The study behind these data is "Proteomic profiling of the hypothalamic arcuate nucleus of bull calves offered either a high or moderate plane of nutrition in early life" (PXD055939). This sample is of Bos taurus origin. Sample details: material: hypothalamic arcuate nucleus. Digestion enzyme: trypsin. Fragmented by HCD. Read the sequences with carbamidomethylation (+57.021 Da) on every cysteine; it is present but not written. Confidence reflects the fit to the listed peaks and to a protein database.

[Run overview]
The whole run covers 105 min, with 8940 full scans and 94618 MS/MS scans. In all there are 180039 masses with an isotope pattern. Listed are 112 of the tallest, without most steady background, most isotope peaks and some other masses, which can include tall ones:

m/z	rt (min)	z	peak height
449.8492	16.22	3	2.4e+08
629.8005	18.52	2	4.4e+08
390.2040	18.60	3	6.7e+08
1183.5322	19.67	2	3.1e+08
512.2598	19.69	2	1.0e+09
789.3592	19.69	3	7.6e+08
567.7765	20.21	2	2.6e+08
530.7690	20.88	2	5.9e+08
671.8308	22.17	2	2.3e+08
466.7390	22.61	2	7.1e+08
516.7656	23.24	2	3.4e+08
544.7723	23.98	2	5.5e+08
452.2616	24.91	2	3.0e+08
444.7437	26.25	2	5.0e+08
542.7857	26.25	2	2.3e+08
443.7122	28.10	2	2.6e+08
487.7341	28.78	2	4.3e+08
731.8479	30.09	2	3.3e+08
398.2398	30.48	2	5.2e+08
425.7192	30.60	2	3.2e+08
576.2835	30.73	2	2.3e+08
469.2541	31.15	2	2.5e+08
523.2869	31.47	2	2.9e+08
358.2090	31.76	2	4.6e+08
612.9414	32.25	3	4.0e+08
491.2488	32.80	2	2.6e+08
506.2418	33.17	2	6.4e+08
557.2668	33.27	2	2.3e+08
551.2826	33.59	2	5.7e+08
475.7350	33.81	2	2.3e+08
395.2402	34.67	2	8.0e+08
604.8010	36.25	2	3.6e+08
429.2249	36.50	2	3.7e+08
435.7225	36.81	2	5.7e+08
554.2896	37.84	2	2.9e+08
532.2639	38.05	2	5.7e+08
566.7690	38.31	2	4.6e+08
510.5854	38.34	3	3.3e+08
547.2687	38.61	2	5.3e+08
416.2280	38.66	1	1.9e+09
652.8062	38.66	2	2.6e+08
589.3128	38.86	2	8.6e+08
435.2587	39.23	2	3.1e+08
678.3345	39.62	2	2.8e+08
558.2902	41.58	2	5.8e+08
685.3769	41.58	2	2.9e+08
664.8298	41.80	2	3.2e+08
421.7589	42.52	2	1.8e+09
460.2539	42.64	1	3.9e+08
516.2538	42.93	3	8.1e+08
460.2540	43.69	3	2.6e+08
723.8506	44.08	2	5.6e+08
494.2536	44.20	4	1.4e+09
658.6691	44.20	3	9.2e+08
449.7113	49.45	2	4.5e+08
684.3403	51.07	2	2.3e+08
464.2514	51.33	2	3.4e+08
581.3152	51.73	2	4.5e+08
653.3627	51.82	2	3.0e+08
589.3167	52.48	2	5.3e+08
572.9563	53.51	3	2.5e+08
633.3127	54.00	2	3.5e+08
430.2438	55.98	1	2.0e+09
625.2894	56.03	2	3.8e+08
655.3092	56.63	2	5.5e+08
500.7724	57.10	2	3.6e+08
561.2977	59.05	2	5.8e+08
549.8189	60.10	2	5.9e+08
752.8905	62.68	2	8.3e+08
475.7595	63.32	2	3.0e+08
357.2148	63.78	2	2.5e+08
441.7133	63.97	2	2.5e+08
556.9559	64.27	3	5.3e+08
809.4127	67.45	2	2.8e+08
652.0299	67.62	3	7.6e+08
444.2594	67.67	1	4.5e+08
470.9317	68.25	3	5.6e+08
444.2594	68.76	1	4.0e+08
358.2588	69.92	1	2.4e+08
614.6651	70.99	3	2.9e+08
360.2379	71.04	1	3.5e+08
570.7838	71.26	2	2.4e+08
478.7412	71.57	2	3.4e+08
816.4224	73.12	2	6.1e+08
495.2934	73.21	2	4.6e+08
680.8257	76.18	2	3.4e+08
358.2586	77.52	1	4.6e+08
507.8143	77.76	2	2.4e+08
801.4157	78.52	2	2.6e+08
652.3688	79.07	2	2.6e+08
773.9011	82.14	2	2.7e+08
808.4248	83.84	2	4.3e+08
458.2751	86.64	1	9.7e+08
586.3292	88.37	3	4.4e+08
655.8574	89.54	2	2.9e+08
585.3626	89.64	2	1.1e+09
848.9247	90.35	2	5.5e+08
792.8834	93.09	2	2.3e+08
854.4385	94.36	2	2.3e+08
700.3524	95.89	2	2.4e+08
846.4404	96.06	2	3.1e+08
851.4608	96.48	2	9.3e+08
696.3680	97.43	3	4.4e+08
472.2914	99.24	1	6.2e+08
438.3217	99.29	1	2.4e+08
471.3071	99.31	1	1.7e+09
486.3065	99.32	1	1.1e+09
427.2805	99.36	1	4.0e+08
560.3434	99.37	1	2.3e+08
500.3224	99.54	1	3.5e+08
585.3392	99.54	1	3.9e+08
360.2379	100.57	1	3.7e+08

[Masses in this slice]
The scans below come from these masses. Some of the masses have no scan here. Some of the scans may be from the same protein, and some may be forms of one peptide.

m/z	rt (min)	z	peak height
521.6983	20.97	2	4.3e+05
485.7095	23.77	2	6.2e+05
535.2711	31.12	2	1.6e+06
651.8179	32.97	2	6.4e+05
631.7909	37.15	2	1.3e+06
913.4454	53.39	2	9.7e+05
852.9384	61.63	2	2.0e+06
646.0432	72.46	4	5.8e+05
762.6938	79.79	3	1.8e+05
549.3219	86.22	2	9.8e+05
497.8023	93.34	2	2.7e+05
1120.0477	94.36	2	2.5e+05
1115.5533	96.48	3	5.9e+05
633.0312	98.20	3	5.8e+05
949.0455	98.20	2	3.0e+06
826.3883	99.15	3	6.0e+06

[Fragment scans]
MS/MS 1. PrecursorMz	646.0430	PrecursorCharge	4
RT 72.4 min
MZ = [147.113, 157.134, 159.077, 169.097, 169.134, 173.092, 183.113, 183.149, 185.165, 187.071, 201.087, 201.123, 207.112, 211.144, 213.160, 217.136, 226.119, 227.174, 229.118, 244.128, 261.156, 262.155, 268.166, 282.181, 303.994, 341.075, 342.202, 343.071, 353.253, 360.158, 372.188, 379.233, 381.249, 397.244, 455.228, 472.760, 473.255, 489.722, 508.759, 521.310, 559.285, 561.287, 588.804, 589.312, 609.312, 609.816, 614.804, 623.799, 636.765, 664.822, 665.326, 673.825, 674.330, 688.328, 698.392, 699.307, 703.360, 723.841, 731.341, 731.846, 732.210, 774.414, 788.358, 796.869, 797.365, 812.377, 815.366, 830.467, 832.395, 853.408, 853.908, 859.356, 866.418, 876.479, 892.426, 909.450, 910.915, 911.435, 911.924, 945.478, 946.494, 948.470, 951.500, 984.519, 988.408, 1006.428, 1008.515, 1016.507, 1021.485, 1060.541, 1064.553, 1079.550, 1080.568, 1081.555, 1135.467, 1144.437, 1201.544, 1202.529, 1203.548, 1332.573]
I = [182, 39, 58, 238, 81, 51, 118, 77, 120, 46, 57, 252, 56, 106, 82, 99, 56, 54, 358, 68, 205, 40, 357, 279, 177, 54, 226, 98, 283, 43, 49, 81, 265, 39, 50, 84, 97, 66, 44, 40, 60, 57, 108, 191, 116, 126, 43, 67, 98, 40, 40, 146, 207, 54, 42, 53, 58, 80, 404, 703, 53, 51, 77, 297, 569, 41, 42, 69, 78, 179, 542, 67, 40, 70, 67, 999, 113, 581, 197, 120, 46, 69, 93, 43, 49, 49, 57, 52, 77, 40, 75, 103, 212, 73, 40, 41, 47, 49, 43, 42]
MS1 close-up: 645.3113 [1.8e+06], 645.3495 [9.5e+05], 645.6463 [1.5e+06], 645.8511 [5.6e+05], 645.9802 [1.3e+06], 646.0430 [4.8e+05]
Matches:
- FGDVHTDSFEAEETAIQDHSAFK (0.90)
Source protein: Dmx like 2 (DMXL2, A0A3Q1M0S3)
Fragment matches: 147.113 [y1], 183.113 [y3^2], 589.312 [y5], 832.395 [y7], 945.478 [y8], 1016.507 [y9], 508.759 [y9^2], 559.285 [y10^2], 623.799 [y11^2], 688.328 [y12^2], 723.841 [y13^2], 788.358 [y14^2], 859.356 [b8], 1006.428 [b9], 1135.467 [b10], 815.366 [y7-NH3], 614.804 [y11-H2O^2], 988.408 [b9-H2O]

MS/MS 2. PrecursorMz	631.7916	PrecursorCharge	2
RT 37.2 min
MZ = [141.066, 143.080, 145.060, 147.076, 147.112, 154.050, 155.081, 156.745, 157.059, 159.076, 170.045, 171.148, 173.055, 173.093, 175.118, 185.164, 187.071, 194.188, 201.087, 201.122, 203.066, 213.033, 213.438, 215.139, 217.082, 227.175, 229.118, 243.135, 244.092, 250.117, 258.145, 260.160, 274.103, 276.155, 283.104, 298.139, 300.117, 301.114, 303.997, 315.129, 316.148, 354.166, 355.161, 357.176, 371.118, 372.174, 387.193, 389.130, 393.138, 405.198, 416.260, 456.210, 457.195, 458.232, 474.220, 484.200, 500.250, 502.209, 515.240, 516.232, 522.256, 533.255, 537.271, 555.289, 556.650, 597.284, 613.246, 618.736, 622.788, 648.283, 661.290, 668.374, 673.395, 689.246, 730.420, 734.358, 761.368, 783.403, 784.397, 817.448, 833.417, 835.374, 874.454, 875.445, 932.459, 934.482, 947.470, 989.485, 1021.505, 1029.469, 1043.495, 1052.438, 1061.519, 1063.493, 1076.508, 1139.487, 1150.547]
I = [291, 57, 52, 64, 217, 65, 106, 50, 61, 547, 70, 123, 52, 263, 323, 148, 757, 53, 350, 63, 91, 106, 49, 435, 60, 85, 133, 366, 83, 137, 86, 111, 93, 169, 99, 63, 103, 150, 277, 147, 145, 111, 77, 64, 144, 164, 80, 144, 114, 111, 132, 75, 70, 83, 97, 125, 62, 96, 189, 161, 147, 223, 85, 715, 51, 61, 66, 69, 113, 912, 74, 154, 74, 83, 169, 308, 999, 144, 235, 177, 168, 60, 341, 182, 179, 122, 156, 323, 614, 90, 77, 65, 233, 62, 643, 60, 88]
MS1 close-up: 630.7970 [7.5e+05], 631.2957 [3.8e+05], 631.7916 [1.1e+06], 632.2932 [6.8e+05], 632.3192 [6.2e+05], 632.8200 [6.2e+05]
Matches:
- GESDLLDQEEK (0.99)
Source protein: Dmx like 2 (DMXL2, A0A3Q1M0S3)
Fragment matches: 147.112 [y1], 276.155 [y2], 405.198 [y3], 533.255 [y4], 648.283 [y5], 761.368 [y6], 874.454 [y7], 989.485 [y8], 1076.508 [y9], 187.071 [b2], 274.103 [b3], 389.130 [b4], 502.209 [b5], 258.145 [y2-H2O], 515.240 [y4-H2O], 516.232 [y4-NH3], 371.118 [b4-H2O], 484.200 [b5-H2O], 597.284 [b6-H2O], 159.076 [a2], 474.220 [a5], 622.788 [prec-H2O^2], 298.139 [internal-SDL-H2O], 316.148 [internal-SDL], 357.176 [internal-LDQ]
Probable second peptide in the scan: AENYDIPPADR/2 at m/z 630.80, with 175.118 [y1], 201.087 [b2], 315.129 [b3], 458.232 [y4], 555.289 [y5], 668.374 [y6], 783.403 [y7]

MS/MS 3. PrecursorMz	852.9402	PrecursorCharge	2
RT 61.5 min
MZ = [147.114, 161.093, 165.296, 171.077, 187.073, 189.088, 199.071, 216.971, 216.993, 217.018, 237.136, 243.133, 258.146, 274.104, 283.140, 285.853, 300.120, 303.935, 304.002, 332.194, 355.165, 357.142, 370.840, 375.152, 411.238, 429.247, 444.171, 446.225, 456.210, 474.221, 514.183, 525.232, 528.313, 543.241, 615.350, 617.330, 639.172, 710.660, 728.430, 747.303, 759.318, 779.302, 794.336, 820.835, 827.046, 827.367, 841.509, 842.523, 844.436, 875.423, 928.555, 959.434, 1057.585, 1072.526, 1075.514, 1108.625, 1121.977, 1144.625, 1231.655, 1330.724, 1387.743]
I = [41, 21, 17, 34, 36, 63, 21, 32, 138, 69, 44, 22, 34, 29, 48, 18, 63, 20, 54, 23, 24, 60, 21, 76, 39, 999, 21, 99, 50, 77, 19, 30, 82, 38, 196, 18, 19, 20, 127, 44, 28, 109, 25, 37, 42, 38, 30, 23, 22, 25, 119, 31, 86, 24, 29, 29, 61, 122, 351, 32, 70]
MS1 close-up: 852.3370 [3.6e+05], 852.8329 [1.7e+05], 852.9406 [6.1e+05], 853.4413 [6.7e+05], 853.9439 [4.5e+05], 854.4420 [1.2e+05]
Matches:
- TSEGVSSESLLSVPGQK (0.99)
Source protein: Dmx like 2 (DMXL2, A0A3Q1M0S3)
Fragment matches: 147.114 [y1], 332.194 [y3], 429.247 [y4], 528.313 [y5], 615.350 [y6], 728.430 [y7], 841.509 [y8], 928.555 [y9], 1057.585 [y10], 1144.625 [y11], 1231.655 [y12], 1330.724 [y13], 1387.743 [y14], 189.088 [b2], 375.152 [b4], 474.221 [b5], 258.146 [y2-NH3], 411.238 [y4-H2O], 171.077 [b2-H2O], 300.120 [b3-H2O], 357.142 [b4-H2O], 456.210 [b5-H2O], 543.241 [b6-H2O], 759.318 [b8-H2O], 959.434 [b10-H2O], 1072.526 [b11-H2O], 161.093 [a2], 446.225 [a5], 187.073 [internal-EG], 274.104 [internal-SEG], 283.140 [internal-PGQ]

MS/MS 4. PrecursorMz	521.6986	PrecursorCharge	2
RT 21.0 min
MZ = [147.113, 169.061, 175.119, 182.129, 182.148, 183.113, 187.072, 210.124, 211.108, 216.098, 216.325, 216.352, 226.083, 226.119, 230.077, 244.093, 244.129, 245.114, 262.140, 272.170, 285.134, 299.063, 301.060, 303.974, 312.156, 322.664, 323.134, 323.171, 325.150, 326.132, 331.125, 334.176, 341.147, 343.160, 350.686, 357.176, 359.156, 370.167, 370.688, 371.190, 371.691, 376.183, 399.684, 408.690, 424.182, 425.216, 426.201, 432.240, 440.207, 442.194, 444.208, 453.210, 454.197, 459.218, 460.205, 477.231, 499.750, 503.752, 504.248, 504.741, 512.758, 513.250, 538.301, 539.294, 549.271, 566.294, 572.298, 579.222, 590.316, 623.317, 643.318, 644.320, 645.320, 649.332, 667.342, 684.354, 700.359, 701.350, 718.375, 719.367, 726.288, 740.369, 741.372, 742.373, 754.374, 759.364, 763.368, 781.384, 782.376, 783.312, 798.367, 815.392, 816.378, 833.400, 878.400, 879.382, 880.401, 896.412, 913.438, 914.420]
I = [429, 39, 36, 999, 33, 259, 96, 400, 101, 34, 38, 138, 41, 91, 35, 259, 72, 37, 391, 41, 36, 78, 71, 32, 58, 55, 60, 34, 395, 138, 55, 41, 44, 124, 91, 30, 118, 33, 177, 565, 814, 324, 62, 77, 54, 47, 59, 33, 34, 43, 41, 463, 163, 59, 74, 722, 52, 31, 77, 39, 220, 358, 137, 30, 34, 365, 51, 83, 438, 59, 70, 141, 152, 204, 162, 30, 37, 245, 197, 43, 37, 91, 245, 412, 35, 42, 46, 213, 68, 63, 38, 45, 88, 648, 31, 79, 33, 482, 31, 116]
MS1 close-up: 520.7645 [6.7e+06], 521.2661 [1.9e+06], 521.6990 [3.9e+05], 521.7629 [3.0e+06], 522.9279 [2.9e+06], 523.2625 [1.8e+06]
Matches:
- DGSGFDCER (0.90)
Source protein: Dmx like 2 (DMXL2, A0A3Q1M0S3)
Fragment matches: 175.119 [y1], 579.222 [y4], 726.288 [y5], 783.312 [y6]

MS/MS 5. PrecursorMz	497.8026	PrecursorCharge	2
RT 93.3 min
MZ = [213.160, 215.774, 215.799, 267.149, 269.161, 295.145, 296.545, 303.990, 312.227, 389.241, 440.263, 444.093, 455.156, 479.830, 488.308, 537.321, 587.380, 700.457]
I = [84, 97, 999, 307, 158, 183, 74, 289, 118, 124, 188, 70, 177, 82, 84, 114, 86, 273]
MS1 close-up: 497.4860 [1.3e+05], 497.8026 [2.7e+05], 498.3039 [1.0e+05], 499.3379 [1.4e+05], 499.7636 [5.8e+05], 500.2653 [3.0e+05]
Matches:
- FFLVVIEK (0.99)
Source protein: Dmx like 2 (DMXL2, A0A3Q1M0S3)
Fragment matches: 389.241 [y3], 488.308 [y4], 587.380 [y5], 700.457 [y6], 295.145 [b2], 267.149 [a2], 312.227 [internal-LVV]

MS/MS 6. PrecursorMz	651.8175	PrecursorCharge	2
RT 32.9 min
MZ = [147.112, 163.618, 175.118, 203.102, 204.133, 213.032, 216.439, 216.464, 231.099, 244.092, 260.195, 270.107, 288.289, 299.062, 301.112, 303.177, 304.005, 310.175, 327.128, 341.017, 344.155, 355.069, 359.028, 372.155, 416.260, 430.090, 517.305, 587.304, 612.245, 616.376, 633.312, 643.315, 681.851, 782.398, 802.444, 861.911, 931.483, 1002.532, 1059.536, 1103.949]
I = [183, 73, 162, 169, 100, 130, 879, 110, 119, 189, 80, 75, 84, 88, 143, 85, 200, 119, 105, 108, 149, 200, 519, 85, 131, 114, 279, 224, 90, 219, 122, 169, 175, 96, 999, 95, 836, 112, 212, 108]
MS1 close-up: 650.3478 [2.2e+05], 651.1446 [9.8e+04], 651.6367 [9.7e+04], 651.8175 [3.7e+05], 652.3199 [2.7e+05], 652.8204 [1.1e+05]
Matches:
- GADGAEGEVTLQR (0.99)
Source protein: Blood-brain barrier large neutral amino acid transporter (SLC7A5, Q9TU26)
Fragment matches: 175.118 [y1], 303.177 [y2], 416.260 [y3], 517.305 [y4], 616.376 [y5], 802.444 [y7], 931.483 [y8], 1002.532 [y9], 1059.536 [y10], 244.092 [b3], 301.112 [b4], 372.155 [b5], 344.155 [a5], 643.315 [prec-NH3^2]

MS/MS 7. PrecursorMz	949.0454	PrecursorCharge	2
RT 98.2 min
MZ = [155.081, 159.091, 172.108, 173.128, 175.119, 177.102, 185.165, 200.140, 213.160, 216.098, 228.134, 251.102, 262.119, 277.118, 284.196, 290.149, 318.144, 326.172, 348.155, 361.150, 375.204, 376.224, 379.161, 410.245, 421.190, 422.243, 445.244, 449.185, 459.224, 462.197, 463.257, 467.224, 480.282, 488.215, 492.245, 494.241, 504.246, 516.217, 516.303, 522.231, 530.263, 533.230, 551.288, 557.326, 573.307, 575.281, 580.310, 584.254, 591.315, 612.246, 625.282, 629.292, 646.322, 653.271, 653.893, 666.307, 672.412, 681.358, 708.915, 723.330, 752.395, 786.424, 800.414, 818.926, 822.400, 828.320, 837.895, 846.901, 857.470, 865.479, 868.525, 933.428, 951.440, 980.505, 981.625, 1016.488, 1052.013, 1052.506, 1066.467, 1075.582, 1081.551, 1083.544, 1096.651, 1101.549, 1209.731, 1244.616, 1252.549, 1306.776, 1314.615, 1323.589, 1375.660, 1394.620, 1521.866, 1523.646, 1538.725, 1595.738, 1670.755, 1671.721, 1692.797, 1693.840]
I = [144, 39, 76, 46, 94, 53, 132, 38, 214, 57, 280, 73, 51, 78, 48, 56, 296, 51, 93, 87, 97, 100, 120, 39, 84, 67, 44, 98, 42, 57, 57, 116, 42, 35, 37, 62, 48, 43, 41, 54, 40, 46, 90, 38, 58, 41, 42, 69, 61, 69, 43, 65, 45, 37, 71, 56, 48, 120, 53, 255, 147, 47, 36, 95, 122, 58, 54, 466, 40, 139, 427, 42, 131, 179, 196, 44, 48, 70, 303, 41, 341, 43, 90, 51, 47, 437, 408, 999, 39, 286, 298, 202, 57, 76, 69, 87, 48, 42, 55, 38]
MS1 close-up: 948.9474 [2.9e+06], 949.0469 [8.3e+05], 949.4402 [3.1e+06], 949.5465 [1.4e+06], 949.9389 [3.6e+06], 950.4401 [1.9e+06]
Matches:
- LVYSQPLDLPVGVEVIR (0.99)
Source protein: Dmx like 2 (DMXL2, A0A3Q1M0S3)
Fragment matches: 175.119 [y1], 672.412 [y6], 868.525 [y8], 981.625 [y9], 1096.651 [y10], 1209.731 [y11], 1306.776 [y12], 653.893 [y12^2], 1521.866 [y14], 213.160 [b2], 376.224 [b3], 463.257 [b4], 591.315 [b5], 708.915 [y13-H2O^2], 445.244 [b4-H2O], 573.307 [b5-H2O], 185.165 [a2], 326.172 [internal-PLD], 361.150 [internal-YSQ-H2O], 379.161 [internal-YSQ]
Probable second peptide in the scan: GFPGYMYTDLATIYER/2 at m/z 948.95, with 467.224 [y3], 580.310 [y4], 681.358 [y5], 752.395 [y6], 865.479 [y7], 980.505 [y8], 1081.551 [y9], 1244.616 [y10], 1375.660 [y11], 1538.725 [y12], 1595.738 [y13], 1692.797 [y14]

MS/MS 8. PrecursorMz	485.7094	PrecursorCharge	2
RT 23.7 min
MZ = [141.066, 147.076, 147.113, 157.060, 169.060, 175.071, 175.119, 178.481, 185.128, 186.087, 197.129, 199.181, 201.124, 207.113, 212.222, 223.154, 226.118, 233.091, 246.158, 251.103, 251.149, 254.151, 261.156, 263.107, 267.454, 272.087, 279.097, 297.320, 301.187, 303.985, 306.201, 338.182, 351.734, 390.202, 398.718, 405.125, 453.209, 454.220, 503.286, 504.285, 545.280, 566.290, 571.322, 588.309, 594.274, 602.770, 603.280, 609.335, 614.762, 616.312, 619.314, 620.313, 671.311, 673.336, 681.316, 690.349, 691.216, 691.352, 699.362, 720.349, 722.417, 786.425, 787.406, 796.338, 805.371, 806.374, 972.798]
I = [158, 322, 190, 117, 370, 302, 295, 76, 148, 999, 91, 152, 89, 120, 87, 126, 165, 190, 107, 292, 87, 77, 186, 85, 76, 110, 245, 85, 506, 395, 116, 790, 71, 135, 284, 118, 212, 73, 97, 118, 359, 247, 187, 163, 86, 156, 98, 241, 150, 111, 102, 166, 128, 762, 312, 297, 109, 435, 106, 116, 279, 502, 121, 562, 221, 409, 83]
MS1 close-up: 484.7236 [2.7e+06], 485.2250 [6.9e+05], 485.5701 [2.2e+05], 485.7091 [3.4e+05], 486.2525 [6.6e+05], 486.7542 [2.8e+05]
Matches:
- SSDDIDYR (0.99)
Source protein: Dmx like 2 (DMXL2, A0A3Q1M0S3)
Fragment matches: 175.119 [y1], 338.182 [y2], 453.209 [y3], 566.290 [y4], 681.316 [y5], 796.338 [y6], 175.071 [b2], 405.125 [b4], 157.060 [b2-H2O], 272.087 [b3-H2O], 147.076 [a2]

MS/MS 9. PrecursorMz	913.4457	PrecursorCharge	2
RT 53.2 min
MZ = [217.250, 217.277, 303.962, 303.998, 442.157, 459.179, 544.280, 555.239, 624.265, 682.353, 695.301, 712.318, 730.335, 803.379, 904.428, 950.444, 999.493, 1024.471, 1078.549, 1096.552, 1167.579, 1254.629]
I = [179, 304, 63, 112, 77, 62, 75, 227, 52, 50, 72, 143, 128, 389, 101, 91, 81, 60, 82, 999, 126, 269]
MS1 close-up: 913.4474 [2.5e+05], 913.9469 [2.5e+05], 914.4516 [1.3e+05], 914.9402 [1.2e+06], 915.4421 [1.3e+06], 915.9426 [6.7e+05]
Matches:
- QSENISAPPVPSEDIDK (0.90)
Source protein: Dmx like 2 (DMXL2, A0A3Q1M0S3)
Fragment matches: 803.379 [y7], 999.493 [y9], 1096.552 [y10], 1167.579 [y11], 1254.629 [y12], 459.179 [b4], 730.335 [b7], 1078.549 [y10-H2O], 442.157 [b4-NH3], 555.239 [b5-NH3], 712.318 [b7-H2O], 904.428 [prec-H2O^2]

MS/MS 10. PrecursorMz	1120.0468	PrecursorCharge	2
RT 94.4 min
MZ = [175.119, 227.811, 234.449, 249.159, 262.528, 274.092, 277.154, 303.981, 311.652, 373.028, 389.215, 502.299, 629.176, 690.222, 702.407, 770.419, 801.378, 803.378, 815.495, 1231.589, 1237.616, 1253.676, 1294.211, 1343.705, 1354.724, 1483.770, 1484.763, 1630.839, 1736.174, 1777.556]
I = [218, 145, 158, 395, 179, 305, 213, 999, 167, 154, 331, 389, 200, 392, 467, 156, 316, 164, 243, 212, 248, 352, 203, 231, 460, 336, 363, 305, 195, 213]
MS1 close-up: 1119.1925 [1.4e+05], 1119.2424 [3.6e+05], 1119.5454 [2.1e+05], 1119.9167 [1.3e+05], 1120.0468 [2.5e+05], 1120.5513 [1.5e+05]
Matches:
- LYESDFETSSTYLSILNQK selected as M+1 (0.99)
Source protein: Dmx like 2 (DMXL2, A0A3Q1M0S3)
Fragment matches: 389.215 [y3], 502.299 [y4], 702.407 [y6], 815.495 [y7], 1253.676 [y11], 1354.724 [y12], 1483.770 [y13], 1630.839 [y14], 277.154 [b2], 249.159 [a2], 1484.763 [y13 M+1]

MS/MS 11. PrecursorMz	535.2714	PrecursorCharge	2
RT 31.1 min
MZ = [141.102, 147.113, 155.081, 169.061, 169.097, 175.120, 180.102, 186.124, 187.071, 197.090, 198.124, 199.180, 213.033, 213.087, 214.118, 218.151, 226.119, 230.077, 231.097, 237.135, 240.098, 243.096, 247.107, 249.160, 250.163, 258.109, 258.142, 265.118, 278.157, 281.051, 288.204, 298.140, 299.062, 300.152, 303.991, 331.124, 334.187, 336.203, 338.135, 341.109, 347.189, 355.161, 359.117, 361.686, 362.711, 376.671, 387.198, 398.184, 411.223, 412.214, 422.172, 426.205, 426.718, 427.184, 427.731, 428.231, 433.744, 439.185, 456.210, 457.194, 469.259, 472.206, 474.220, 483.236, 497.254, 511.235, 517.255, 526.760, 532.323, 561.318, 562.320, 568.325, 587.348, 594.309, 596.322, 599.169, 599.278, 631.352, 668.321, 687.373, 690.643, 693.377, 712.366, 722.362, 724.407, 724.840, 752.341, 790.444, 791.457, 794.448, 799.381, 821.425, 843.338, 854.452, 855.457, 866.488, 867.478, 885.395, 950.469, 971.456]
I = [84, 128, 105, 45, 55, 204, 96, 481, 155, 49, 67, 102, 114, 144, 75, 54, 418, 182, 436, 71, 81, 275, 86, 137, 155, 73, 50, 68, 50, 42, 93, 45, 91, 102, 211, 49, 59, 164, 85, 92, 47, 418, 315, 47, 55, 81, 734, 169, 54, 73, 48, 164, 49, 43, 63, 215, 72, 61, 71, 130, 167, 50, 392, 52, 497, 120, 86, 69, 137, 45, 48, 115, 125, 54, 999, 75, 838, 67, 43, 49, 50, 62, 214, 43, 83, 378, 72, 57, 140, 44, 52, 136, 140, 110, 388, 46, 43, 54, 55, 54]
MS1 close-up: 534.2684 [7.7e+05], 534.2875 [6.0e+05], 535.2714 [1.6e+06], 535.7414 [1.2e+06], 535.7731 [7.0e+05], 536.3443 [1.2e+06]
Matches:
- LM[+15.9949]HVVPQET (0.99)
Source protein: Blood-brain barrier large neutral amino acid transporter (SLC7A5, Q9TU26)
Fragment matches: 474.220 [y4], 398.184 [b3], 497.254 [b4], 596.322 [b5], 693.377 [b6], 347.189 [b6^2], 821.425 [b7], 411.223 [b7^2], 950.469 [b8], 231.097 [y2-H2O], 456.210 [y4-H2O], 457.194 [y4-NH3], 334.187 [b3-CH4SO], 532.323 [b5-CH4SO], 469.259 [a4], 568.325 [a5], 526.760 [prec-NH3^2], 336.203 [internal-HVV], 355.161 [internal-PQE], 483.236 [internal-M[+15.9949]HVV]
Probable second peptide in the scan: DGGELPDPDR/2 at m/z 535.74, with 175.120 [y1], 230.077 [b3], 359.117 [b4], 387.198 [y3], 472.206 [b5], 599.278 [y5], 712.366 [y6]

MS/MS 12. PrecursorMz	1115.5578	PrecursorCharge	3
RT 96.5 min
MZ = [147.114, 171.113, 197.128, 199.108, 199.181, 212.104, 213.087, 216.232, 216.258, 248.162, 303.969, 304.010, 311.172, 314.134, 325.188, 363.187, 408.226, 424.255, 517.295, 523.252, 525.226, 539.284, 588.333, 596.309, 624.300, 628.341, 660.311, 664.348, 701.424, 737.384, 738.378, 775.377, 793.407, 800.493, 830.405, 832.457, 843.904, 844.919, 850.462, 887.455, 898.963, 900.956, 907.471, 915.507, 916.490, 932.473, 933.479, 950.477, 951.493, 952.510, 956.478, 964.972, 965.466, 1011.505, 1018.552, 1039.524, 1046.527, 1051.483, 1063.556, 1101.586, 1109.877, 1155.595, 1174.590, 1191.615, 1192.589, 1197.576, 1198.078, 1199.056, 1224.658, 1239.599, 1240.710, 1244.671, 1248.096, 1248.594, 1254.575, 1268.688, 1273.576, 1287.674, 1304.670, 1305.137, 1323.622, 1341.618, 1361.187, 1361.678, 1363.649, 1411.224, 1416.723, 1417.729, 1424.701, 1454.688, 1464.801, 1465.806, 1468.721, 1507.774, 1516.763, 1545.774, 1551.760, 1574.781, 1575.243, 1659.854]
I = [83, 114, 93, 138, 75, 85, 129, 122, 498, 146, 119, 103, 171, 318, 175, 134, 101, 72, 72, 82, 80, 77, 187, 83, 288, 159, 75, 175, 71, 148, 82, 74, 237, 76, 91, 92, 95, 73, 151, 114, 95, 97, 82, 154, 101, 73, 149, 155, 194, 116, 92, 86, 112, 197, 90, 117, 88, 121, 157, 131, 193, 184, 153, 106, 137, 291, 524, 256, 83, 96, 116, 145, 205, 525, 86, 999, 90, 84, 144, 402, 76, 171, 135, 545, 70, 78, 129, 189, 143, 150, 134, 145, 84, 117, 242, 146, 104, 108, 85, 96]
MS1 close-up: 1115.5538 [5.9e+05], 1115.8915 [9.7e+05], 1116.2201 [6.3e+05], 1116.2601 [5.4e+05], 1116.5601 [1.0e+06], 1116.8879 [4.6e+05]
Matches:
- TPDPNVLLTPQEEDHLEGDTEVDVIAEQLK (0.90)
Source protein: Dmx like 2 (DMXL2, A0A3Q1M0S3)
Fragment matches: 147.114 [y1], 517.295 [y4], 588.333 [y5], 701.424 [y6], 800.493 [y7], 915.507 [y8], 1244.671 [y11], 1416.723 [y13], 1545.774 [y14], 1197.576 [y21^2], 1248.096 [y22^2], 1361.187 [y24^2], 199.108 [b2], 314.134 [b3], 525.226 [b5], 624.300 [b6], 737.384 [b7], 850.462 [b8], 843.904 [b15^2], 964.972 [b17^2], 1011.505 [y18-H2O^2], 1239.599 [y22-NH3^2], 1507.774 [y27-NH3^2], 832.457 [b8-H2O], 1287.674 [b12-H2O], 171.113 [a2], 596.309 [a6], 1109.877 [prec-NH3^3], 311.172 [internal-PNV], 424.255 [internal-PNVL], 523.252 [internal-PDPNV], 965.466 [b17^2 M+1], 1198.078 [y21^2 M+1], 1248.594 [y22^2 M+1], 1417.729 [y13 M+1]

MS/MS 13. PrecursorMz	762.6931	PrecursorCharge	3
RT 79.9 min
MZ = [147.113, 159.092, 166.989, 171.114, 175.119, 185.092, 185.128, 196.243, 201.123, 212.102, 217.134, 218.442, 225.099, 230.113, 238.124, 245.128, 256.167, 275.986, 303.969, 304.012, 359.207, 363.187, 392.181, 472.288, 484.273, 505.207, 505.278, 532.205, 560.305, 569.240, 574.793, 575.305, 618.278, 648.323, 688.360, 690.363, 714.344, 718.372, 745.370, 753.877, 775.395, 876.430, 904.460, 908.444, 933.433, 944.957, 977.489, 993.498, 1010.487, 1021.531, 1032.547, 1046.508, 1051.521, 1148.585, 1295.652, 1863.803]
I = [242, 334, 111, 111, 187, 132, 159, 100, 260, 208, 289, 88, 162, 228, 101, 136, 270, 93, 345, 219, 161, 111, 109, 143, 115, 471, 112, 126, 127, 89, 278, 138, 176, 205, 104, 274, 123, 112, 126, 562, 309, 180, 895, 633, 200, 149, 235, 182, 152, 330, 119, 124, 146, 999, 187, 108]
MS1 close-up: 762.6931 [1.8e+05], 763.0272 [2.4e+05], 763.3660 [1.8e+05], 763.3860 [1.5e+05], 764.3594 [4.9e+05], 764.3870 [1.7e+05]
Matches:
- ALALDPCEEYFTTGSAEGNIK (0.90)
Source protein: Dmx like 2 (DMXL2, A0A3Q1M0S3)
Fragment matches: 147.113 [y1], 560.305 [y5], 718.372 [y7], 775.395 [y8], 876.430 [y9], 977.489 [y10], 185.128 [b2], 256.167 [b3], 484.273 [b5]

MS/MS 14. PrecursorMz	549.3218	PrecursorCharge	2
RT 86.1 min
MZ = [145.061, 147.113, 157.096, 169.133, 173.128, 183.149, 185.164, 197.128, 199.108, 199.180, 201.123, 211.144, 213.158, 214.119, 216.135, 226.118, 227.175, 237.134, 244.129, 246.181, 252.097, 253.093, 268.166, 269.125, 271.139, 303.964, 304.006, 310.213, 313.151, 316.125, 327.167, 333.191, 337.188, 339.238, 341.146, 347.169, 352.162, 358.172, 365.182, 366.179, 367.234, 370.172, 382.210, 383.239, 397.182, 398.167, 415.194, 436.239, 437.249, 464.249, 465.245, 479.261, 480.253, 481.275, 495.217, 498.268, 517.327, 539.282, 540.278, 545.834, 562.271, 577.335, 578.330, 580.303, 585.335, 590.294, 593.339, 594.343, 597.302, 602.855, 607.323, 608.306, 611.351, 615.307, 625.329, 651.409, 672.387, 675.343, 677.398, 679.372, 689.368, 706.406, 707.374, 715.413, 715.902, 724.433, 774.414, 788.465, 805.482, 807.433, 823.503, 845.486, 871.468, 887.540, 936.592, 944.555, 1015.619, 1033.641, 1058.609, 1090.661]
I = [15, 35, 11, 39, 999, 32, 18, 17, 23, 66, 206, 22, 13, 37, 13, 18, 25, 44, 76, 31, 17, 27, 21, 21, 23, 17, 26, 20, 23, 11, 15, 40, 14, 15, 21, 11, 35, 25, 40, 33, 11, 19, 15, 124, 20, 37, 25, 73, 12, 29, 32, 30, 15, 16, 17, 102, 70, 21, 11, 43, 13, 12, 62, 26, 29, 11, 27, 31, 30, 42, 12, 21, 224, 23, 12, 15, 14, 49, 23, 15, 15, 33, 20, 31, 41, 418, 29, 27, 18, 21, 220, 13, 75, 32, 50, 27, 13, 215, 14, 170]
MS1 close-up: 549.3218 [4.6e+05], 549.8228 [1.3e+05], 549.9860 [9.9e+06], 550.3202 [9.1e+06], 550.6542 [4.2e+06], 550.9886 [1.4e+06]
Matches:
- ILPVLNDWK (0.90)
Source protein: Dmx like 2 (DMXL2, A0A3Q1M0S3)
Fragment matches: 147.113 [y1], 333.191 [y2], 675.343 [y5], 774.414 [y6], 871.468 [y7], 436.239 [y7^2], 227.175 [b2], 199.180 [a2]
Probable second peptide in the scan: TVSGVNGPLVILDHVK/3 at m/z 549.99, with 201.123 [b2], 246.181 [y2], 383.239 [y3], 498.268 [y4], 611.351 [y5], 615.307 [b7], 724.433 [y6], 823.503 [y7], 936.592 [y8], 1033.641 [y9], 1090.661 [y10]

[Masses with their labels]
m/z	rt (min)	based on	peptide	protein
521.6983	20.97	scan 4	DGSGFDCER	DMXL2
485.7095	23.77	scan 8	SSDDIDYR	DMXL2
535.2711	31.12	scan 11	LM[+15.9949]HVVPQET	SLC7A5
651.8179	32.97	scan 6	GADGAEGEVTLQR	SLC7A5
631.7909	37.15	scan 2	GESDLLDQEEK	DMXL2
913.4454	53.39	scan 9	QSENISAPPVPSEDIDK	DMXL2
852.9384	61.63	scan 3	TSEGVSSESLLSVPGQK	DMXL2
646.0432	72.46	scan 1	FGDVHTDSFEAEETAIQDHSAFK	DMXL2
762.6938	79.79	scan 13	ALALDPCEEYFTTGSAEGNIK	DMXL2
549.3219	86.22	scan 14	ILPVLNDWK	DMXL2
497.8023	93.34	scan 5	FFLVVIEK	DMXL2
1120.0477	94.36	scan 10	LYESDFETSSTYLSILNQK selected as M+1	DMXL2
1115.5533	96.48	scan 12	TPDPNVLLTPQEEDHLEGDTEVDVIAEQLK	DMXL2
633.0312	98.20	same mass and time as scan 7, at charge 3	LVYSQPLDLPVGVEVIR	DMXL2
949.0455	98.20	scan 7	LVYSQPLDLPVGVEVIR	DMXL2
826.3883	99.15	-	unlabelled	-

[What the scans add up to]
- Scans 1, 2, 3, 4, 5, 7, 8, 9, 10, 12, 13 and 14: 12 peptides of Dmx like 2 (DMXL2, A0A3Q1M0S3). These scans cover residues 153-161, 892-899, 924-940, 976-992, 1279-1301, 1756-1774, 1781-1789, 2013-2042, 2104-2114, 2397-2413, 2711-2718 and 2947-2967 of its 3036 residues.
- Scans 6 and 11: 2 peptides of Blood-brain barrier large neutral amino acid transporter (SLC7A5, Q9TU26). These scans cover residues 34-46 and 497-505 of its 505 residues.